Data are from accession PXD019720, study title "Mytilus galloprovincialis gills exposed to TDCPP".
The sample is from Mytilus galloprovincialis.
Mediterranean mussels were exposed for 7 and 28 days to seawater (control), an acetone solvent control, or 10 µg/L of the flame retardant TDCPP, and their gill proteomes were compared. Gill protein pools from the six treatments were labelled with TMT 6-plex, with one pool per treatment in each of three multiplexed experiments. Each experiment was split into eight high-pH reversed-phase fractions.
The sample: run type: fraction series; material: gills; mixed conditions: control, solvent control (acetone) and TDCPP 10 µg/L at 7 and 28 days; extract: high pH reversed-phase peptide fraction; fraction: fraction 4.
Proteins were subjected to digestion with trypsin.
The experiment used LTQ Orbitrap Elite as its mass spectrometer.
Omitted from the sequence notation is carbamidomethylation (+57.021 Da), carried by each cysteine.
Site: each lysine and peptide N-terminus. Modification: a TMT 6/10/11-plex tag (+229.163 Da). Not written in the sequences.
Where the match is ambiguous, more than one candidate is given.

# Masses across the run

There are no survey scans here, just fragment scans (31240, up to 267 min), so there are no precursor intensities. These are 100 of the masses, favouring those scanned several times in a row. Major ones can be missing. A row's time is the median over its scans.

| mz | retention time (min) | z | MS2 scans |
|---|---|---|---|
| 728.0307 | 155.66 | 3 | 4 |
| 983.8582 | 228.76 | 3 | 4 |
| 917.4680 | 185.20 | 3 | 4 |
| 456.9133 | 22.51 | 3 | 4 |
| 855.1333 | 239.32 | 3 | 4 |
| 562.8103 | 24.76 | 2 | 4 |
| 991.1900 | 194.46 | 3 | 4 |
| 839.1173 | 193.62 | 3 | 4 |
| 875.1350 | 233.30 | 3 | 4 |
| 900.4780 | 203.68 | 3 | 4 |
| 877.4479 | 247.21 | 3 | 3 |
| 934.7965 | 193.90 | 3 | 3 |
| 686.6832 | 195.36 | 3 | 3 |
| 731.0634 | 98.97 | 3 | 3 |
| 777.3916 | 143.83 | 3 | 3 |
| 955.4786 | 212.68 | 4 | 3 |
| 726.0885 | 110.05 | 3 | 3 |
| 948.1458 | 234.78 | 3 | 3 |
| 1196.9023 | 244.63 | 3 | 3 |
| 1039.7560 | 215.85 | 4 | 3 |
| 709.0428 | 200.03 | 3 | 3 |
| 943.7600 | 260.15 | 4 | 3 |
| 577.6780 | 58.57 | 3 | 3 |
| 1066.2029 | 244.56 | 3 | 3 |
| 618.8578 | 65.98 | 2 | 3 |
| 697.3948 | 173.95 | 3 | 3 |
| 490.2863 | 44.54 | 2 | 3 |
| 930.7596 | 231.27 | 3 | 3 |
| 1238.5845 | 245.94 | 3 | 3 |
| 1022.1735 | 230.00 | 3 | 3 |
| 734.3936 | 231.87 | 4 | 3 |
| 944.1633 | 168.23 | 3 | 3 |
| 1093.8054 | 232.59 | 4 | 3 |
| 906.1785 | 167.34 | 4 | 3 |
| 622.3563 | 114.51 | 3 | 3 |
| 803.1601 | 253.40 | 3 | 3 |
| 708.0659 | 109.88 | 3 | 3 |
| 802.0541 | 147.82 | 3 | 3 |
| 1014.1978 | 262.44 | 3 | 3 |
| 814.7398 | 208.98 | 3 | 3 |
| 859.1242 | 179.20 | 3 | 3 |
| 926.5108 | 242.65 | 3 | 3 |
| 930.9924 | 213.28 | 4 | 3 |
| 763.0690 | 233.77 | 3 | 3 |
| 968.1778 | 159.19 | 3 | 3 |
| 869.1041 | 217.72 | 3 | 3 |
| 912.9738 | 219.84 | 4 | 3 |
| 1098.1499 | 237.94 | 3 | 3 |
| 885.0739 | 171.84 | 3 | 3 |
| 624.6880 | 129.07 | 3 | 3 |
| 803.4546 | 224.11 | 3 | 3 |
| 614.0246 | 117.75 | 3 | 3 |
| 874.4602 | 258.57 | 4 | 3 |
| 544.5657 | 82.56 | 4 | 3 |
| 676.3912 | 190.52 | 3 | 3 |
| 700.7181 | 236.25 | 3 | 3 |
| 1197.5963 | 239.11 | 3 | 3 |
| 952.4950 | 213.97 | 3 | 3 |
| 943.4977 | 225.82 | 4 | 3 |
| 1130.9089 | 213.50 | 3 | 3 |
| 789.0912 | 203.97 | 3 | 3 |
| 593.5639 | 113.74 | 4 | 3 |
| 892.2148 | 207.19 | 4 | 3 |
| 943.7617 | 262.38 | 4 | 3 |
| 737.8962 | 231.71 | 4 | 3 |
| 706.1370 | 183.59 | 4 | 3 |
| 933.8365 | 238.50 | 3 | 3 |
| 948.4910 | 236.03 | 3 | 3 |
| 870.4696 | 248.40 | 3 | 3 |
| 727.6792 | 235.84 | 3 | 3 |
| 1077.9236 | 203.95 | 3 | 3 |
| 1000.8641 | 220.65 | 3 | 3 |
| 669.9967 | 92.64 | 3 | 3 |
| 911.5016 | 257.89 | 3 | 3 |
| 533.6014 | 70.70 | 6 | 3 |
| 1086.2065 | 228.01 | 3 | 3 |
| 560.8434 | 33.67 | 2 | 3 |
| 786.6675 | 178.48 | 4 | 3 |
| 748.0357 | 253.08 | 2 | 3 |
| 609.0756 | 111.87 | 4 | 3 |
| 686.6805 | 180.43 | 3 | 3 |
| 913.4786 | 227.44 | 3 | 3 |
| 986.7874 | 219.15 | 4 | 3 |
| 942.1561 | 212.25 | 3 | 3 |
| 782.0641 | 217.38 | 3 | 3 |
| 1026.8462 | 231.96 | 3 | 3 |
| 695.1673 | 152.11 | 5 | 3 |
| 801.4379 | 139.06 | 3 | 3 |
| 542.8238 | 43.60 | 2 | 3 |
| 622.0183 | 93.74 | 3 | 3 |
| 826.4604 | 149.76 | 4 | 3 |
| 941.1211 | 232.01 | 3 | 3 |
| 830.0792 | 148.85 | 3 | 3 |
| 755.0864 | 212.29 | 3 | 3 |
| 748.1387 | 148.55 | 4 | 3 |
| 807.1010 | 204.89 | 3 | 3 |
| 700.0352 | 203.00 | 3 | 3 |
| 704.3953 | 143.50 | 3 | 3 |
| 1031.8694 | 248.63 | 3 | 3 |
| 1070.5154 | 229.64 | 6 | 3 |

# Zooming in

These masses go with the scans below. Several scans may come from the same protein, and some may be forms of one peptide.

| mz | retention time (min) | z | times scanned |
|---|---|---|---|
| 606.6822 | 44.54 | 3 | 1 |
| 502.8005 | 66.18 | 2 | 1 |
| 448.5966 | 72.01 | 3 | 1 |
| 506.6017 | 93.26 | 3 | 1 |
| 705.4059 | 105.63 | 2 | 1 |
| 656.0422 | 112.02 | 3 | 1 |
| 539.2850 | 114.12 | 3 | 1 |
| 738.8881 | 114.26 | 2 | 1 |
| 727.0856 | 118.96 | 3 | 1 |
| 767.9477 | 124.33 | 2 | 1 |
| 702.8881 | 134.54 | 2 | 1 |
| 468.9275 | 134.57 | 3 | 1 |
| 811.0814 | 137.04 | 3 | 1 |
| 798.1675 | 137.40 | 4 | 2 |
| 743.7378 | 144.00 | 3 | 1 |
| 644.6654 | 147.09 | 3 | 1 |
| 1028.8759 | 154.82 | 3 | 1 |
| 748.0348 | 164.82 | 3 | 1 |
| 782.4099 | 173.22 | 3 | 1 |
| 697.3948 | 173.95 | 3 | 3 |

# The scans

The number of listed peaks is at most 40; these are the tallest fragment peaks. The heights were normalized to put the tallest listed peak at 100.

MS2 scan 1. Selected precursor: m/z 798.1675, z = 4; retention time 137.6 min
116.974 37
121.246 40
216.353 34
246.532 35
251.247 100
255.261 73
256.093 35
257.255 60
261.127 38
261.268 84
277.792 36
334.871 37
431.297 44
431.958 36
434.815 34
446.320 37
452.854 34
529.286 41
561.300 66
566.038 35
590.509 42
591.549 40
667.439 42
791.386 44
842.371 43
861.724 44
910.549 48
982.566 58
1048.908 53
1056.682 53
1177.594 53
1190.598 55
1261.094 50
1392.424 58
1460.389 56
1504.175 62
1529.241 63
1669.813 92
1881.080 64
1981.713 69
Candidates: not identified

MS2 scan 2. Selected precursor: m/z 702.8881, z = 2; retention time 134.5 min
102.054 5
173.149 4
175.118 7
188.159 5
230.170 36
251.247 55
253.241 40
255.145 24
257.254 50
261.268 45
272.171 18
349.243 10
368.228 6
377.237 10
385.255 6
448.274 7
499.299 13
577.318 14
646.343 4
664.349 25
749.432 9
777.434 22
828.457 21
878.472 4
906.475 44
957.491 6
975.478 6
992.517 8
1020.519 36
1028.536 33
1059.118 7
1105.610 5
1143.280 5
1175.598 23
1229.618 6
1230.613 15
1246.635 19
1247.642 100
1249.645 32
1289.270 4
Candidates:
* FAESLENLPR (confidence 0.99)
Peaks accounted for:
102.054  immonium E
175.118  y1
230.170  tag ion
255.145  y2-17
272.171  y2
349.243  a1
368.228  y3-17
377.237  b1
385.255  y3
448.274  b2
499.299  y4
577.318  b3
646.343  b4-18
664.349  b4
777.434  b5
828.457  y7
906.475  b6
957.491  y8
992.517  a7
1020.519  b7
1028.536  y9

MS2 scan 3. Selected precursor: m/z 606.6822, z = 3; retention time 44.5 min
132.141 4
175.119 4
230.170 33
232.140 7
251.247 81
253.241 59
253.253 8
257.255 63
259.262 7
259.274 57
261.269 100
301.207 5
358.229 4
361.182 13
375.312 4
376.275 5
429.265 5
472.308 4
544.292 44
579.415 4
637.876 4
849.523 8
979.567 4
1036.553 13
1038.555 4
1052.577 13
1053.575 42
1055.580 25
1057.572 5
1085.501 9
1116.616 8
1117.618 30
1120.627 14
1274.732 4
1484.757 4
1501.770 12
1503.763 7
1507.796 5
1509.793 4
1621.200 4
Candidates:
* AGADPNSQDKK (confidence 0.90)
Peaks accounted for:
230.170  tag ion
301.207  b1
358.229  b2
376.275  y1
429.265  b3
544.292  b4
637.876  y7(2+)
1085.501  b9

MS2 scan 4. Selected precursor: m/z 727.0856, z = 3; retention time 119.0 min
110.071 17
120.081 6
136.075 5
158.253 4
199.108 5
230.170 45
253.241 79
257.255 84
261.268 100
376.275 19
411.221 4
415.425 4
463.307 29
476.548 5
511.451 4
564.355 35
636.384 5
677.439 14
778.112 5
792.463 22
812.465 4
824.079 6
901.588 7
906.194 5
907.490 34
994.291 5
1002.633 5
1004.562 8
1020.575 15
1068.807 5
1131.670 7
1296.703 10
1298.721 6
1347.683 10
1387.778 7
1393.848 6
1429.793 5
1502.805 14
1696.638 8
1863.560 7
Candidates:
* KISNEELDDLTSK (confidence 0.99)
Peaks accounted for:
230.170  tag ion
376.275  y1
463.307  y2
564.355  y3
677.439  y4
792.463  y5
901.588  b4
907.490  y6
1020.575  y7
1387.778  b8
1502.805  b9

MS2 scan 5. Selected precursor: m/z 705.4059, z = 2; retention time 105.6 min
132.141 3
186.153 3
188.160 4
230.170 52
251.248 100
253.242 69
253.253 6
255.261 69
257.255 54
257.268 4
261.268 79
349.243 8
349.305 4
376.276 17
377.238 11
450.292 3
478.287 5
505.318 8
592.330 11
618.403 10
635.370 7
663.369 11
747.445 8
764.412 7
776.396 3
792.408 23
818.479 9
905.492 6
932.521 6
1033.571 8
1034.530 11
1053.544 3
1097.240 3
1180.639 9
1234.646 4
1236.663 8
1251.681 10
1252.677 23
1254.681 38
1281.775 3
Candidates:
* FTNAELEK (confidence 0.99)
Peaks accounted for:
230.170  tag ion
349.243  a1
376.276  y1
377.238  b1
450.292  a2
478.287  b2
505.318  y2
592.330  b3
618.403  y3
635.370  a4
663.369  b4
747.445  y4
764.412  a5
792.408  b5
818.479  y5
905.492  b6
932.521  y6
1033.571  y7
1034.530  b7

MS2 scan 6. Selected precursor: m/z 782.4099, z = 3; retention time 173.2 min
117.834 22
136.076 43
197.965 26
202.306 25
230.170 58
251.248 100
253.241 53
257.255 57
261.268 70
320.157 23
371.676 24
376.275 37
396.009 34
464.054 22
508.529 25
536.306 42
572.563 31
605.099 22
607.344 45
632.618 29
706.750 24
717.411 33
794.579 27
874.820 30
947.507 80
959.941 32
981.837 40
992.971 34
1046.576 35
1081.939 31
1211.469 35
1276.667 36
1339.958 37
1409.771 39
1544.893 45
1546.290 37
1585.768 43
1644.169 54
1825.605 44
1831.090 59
Candidates:
* MGLSVTEVTEGYELACK (confidence 0.90)
Peaks accounted for:
136.076  immonium Y
230.170  tag ion
376.275  y1
536.306  y2
607.344  y3
717.411  b5
947.507  b7
1046.576  b8
1276.667  b10

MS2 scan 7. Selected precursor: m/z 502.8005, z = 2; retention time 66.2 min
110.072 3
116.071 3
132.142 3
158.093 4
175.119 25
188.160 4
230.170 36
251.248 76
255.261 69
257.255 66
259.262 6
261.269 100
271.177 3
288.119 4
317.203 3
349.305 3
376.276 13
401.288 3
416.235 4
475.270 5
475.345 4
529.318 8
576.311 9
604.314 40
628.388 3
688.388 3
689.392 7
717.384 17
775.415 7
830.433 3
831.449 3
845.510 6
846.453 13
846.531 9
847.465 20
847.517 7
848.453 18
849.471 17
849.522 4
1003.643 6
Candidates:
* STGELLR (confidence 0.60)
* something unlisted (confidence 0.40)
Peaks accounted for:
158.093  y1-17
175.119  y1
230.170  tag ion
271.177  y2-17
317.203  b1
401.288  y3
475.270  b3
604.314  b4
688.388  y6

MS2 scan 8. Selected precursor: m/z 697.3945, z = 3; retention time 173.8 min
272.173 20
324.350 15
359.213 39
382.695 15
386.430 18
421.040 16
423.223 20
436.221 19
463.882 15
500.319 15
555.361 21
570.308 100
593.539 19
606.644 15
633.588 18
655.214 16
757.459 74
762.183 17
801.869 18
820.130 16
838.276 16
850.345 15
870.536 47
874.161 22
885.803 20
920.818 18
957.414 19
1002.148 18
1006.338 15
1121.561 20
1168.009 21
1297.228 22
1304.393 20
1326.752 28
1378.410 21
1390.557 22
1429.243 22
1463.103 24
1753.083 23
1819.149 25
Candidates:
* EPNPPIDEVITTGIIPR (confidence 0.99)
Peaks accounted for:
272.173  y2
359.213  b1
423.223  int(PPID)
555.361  y5
570.308  b3
757.459  y7
870.536  y8
1121.561  b8
1326.752  y12

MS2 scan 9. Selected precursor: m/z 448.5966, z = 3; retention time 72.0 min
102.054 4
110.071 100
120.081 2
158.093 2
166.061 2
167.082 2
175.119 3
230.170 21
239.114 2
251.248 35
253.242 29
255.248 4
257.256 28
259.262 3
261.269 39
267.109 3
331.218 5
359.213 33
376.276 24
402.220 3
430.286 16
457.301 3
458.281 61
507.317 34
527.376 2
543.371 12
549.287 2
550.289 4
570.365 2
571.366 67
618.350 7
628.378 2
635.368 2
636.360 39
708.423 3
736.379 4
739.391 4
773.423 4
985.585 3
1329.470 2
Candidates:
* EVLHEMK (confidence 0.99)
Peaks accounted for:
102.054  immonium E
110.071  immonium H
230.170  tag ion
239.114  int(HE-28)
267.109  int(HE)
331.218  a1
359.213  b1
376.276  y1
430.286  a2
458.281  b2
507.317  y2
543.371  a3
571.366  b3
618.350  y3-18
636.360  y3
708.423  b4
773.423  y4

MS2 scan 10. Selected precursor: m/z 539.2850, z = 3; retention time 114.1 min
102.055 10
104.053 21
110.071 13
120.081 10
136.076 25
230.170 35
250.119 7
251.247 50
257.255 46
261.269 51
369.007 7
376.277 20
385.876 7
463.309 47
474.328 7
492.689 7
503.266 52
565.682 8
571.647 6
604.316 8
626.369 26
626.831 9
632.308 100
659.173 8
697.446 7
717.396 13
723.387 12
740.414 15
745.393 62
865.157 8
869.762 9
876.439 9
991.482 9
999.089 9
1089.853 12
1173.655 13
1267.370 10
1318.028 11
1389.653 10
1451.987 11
Candidates:
* SADELMNYSK (confidence 0.99)
Peaks accounted for:
102.055  immonium E
104.053  immonium M
136.076  immonium Y
230.170  tag ion
376.277  y1
463.309  y2
503.266  b3
604.316  a4
626.369  y3
632.308  b4
717.396  a5
723.387  y4-17
740.414  y4
745.393  b5
876.439  b6

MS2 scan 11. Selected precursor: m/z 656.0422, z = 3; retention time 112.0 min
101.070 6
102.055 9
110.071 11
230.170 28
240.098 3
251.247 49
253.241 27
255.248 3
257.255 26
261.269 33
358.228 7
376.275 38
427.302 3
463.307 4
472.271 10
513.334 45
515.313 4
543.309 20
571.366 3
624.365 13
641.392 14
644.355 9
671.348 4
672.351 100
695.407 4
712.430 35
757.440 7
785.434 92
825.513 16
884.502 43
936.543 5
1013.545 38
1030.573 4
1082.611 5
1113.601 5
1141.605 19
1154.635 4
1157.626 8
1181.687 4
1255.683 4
Candidates:
* QNAELVEQLAQHK (confidence 0.99)
Peaks accounted for:
101.070  immonium Q
102.055  immonium E
110.071  immonium H
230.170  tag ion
358.228  b1
376.275  y1
472.271  b2
513.334  y2
515.313  a3
543.309  b3
624.365  y3-17
641.392  y3
644.355  a4
672.351  b4
695.407  y4-17
712.430  y4
757.440  a5
785.434  b5
825.513  y5
884.502  b6
936.543  y6-17
1013.545  b7
1082.611  y7
1141.605  b8
1181.687  y8

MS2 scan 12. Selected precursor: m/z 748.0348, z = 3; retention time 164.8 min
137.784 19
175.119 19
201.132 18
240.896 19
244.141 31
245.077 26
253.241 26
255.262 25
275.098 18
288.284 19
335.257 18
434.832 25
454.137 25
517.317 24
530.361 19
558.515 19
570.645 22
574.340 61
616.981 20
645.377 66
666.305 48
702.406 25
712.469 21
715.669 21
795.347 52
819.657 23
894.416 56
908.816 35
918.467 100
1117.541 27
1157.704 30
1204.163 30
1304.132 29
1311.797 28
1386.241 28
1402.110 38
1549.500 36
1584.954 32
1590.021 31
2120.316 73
Candidates:
* SISGAGTDESTLVEIMCSR (confidence 0.99)
Peaks accounted for:
175.119  y1
244.141  y2-18
517.317  b3
574.340  b4
645.377  b5
666.305  y5
795.347  y6
894.416  y7
918.467  b8

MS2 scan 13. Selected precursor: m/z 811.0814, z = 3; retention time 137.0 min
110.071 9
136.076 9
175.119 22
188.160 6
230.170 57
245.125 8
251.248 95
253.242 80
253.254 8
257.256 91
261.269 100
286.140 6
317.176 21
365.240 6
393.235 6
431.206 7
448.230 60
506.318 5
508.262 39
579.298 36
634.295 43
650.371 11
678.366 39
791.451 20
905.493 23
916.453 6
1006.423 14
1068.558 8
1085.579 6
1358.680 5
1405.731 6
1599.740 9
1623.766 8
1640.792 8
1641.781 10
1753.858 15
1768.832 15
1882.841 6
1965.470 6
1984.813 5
Candidates:
* YDAVLNYKQEDADWSR (confidence 0.99)
Peaks accounted for:
136.076  immonium Y
175.119  y1
230.170  tag ion
245.125  y2-17
286.140  int(DAV)
365.240  a1
393.235  b1
431.206  y3-17
448.230  y3
508.262  b2
579.298  b3
634.295  y5
650.371  a4
678.366  b4
791.451  b5
905.493  b6
1006.423  y8
1068.558  b7
1623.766  y11-17
1640.792  y11
1641.781  y11+i
1753.858  y12

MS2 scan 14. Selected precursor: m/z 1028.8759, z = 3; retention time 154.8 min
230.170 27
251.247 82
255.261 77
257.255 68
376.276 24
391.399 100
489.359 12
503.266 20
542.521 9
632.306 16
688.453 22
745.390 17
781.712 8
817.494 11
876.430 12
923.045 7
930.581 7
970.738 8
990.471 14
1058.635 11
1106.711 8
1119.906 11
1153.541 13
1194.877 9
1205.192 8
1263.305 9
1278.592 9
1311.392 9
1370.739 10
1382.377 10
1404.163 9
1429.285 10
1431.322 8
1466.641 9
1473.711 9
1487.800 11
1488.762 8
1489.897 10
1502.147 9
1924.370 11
Against scan 10, this peptide measures about 1468.77 Da heavier. The peaks in common include that scan's b3, b4, b5, b6 and y1.
Candidates:
* SADELMNYSKGEENQIEAQIK (confidence 0.99)
Peaks accounted for:
230.170  tag ion
376.276  y1
489.359  y2
503.266  b3
632.306  b4
688.453  y4
745.390  b5
817.494  y5
876.430  b6
930.581  y6
990.471  b7
1058.635  y7
1153.541  b8
1487.800  y11

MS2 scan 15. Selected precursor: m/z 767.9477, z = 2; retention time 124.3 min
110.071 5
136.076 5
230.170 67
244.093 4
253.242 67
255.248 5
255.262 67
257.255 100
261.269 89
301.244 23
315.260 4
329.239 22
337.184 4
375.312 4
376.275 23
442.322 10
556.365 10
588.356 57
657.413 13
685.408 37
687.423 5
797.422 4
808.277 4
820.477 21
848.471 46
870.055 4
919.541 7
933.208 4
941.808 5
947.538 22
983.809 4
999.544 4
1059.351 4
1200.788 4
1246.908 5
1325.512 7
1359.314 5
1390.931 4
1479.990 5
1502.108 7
Candidates:
* VLNEYVPDK (confidence 0.99)
Peaks accounted for:
136.076  immonium Y
230.170  tag ion
301.244  a1
329.239  b1
376.275  y1
442.322  b2
556.365  b3
588.356  y3
657.413  a4
685.408  b4
687.423  y4
820.477  a5
848.471  b5
919.541  a6
947.538  b6

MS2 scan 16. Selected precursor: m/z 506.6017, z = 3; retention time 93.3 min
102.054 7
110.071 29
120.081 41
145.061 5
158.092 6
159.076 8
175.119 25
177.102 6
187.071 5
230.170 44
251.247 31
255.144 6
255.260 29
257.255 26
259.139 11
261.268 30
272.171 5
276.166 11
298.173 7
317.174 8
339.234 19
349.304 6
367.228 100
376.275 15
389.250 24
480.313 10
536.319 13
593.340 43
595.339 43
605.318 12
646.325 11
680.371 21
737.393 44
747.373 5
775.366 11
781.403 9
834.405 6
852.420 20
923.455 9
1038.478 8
Candidates:
* HLDADGSGFLTR (confidence 0.99)
Peaks accounted for:
110.071  immonium H
120.081  immonium F
145.061  int(GS)
158.092  y1-17
159.076  int(DA-28)
175.119  y1
187.071  int(DA)
230.170  tag ion
259.139  y2-17
276.166  y2
298.173  b3(2+)
339.234  a1
367.228  b1
389.250  y3
480.313  b2
536.319  y4
593.340  y5
595.339  b3
680.371  y6
737.393  y7
781.403  b5
834.405  y8-18
852.420  y8
923.455  y9
1038.478  y10

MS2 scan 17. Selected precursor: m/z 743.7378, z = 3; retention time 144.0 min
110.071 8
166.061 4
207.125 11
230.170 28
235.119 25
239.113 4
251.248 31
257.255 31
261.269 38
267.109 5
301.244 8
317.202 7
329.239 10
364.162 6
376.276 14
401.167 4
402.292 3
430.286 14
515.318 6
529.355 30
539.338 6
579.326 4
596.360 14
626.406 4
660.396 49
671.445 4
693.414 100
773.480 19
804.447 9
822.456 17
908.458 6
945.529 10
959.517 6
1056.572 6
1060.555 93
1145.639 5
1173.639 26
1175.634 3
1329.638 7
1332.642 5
Candidates:
* SLVMIGDDLPHEPGYK (confidence 0.99)
Peaks accounted for:
110.071  immonium H
207.125  int(PH-28)
230.170  tag ion
235.119  int(PH)
239.113  int(HE-28)
267.109  int(HE)
317.202  b1
364.162  int(PHE)
376.276  y1
401.167  int(IGDD)
402.292  a2
430.286  b2
529.355  b3
539.338  y2
596.360  y3
660.396  b4
693.414  y4
773.480  b5
804.447  y5-18
822.456  y5
945.529  b7
959.517  y6
1056.572  y7
1060.555  b8
1145.639  a9
1173.639  b9

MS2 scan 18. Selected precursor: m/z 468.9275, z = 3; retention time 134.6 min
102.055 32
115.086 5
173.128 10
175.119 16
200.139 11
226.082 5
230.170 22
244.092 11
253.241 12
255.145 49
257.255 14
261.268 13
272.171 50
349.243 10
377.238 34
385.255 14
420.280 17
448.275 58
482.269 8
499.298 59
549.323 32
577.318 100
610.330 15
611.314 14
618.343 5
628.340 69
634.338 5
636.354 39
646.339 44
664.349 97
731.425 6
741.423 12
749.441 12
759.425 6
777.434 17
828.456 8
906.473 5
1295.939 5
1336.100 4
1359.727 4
Same neutral mass as scan 2, at another charge and at about the same time. Shared peaks include that scan's b4, b5, b6, y1, y2, y3, y4 and y7.
Candidates:
* FAESLENLPR (confidence 0.99)
Peaks accounted for:
102.055  immonium E
175.119  y1
226.082  int(EN-18)
230.170  tag ion
244.092  int(EN)
255.145  y2-17
272.171  y2
349.243  a1
377.238  b1
385.255  y3
420.280  a2
448.275  b2
482.269  y4-17
499.298  y4
549.323  a3
577.318  b3
610.330  y5-18
611.314  y5-17
628.340  y5
636.354  a4
646.339  b4-18
664.349  b4
741.423  y6
749.441  a5
759.425  b5-18
777.434  b5
828.456  y7
906.473  b6

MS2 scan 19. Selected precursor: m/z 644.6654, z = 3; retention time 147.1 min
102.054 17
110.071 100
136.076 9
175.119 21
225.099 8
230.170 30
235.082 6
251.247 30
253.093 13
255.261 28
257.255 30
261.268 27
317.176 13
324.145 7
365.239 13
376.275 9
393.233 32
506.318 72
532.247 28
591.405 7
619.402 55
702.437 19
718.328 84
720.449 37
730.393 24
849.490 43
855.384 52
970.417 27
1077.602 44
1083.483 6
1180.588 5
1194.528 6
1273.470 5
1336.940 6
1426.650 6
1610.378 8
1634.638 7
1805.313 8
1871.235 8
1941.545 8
Candidates:
* YLLTEIDHWNNER (confidence 0.99)
Peaks accounted for:
102.054  immonium E
110.071  immonium H
136.076  immonium Y
175.119  y1
225.099  int(DH-28)
230.170  tag ion
253.093  int(DH)
324.145  int(HW)
365.239  a1
393.233  b1
506.318  b2
532.247  y4
591.405  a3
619.402  b3
702.437  b4-18
718.328  y5
720.449  b4
849.490  b5
855.384  y6
970.417  y7
1077.602  b7
1194.528  y9-18

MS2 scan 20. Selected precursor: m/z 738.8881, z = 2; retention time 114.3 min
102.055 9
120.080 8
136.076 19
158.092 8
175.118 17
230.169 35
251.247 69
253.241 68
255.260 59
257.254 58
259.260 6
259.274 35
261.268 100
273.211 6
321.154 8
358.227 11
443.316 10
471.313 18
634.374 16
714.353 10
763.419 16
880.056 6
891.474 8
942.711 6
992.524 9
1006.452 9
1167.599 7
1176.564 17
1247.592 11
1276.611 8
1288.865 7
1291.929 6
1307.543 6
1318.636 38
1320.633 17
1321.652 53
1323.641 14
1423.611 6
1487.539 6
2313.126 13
Candidates:
* AGIYEQTFYR (confidence 0.99)
Peaks accounted for:
102.055  immonium E
120.080  immonium F
136.076  immonium Y
158.092  y1-17
175.118  y1
230.169  tag ion
273.211  a1
321.154  y2-17
358.227  b2
443.316  a3
471.313  b3
634.374  b4
714.353  y5
763.419  b5
891.474  b6
992.524  b7
1006.452  y7
1176.564  y9

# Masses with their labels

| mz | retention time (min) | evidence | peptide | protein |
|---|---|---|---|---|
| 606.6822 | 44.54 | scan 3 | AGADPNSQDKK | NF-kappa-B inhibitor zeta (A0A8B6CK78) |
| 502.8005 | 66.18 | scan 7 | STGELLR (uncertain) | Sulfhydryl light chain (A0A8B6BHU6), if the peptide is right |
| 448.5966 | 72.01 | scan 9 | EVLHEMK | Echinoderm microtubule-associated protein-like 6 (A0A8B6BJR3) |
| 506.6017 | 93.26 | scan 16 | HLDADGSGFLTR | Sulfhydryl light chain (A0A8B6BHU6) |
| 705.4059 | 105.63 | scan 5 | FTNAELEK | NAD(P) transhydrogenase, mitochondrial (A0A8B6HSX3) |
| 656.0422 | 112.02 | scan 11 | QNAELVEQLAQHK | NAD(P) transhydrogenase, mitochondrial (A0A8B6HSX3) |
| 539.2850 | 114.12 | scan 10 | SADELMNYSK | T-complex protein 1 subunit theta (A0A8B6CDY5) |
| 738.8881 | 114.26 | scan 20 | AGIYEQTFYR | VWFA domain-containing protein (A0A8B6HIP6) |
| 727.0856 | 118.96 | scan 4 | KISNEELDDLTSK | NF-kappa-B inhibitor zeta (A0A8B6CK78) |
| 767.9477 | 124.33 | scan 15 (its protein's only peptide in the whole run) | VLNEYVPDK | Prostaglandin-H2 D-isomerase / glutathione transferase (A0A8B6GEG5) (rests on one peptide) |
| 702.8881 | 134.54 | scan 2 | FAESLENLPR | T-complex protein 1 subunit theta (A0A8B6CDY5) |
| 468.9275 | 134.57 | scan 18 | FAESLENLPR | T-complex protein 1 subunit theta (A0A8B6CDY5) |
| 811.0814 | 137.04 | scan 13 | YDAVLNYKQEDADWSR | Aubergine (A0A8B6G8F3) |
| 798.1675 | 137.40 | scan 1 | not assigned | - |
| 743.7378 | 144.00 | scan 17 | SLVMIGDDLPHEPGYK | VWFA domain-containing protein (A0A8B6HIP6) |
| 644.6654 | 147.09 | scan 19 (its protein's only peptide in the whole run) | YLLTEIDHWNNER | HSac2 domain-containing protein (A0A8B6HL43) (rests on one peptide) |
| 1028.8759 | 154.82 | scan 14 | SADELMNYSKGEENQIEAQIK | T-complex protein 1 subunit theta (A0A8B6CDY5) |
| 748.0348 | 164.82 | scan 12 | SISGAGTDESTLVEIMCSR | Annexin (A0A8B6DAC4) |
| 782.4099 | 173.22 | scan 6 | MGLSVTEVTEGYELACK | T-complex protein 1 subunit theta (A0A8B6CDY5) |
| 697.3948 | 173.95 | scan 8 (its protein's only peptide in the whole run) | EPNPPIDEVITTGIIPR | Importin subunit alpha (A0A8B6EZB4) (rests on one peptide) |

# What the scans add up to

- Scans 2, 6, 10, 14 and 18: 4 peptides of T-complex protein 1 subunit theta (MGAL_10B079740, A0A8B6CDY5). These scans cover residues 121-137, 261-281 and 441-450 of its 544 residues.
- Scans 3 and 4: 2 peptides of NF-kappa-B inhibitor zeta (MGAL_10B036012, A0A8B6CK78). These scans cover residues 143-155 and 801-811 of its 894 residues.
- Scans 5 and 11: 2 peptides of NAD(P) transhydrogenase, mitochondrial (MGAL_10B079845, A0A8B6HSX3). These scans cover residues 96-103 and 148-160 of its 1068 residues.
- Scans 17 and 20: 2 peptides of VWFA domain-containing protein (MGAL_10B022924, A0A8B6HIP6). These scans cover residues 292-307 and 338-347 of its 691 residues.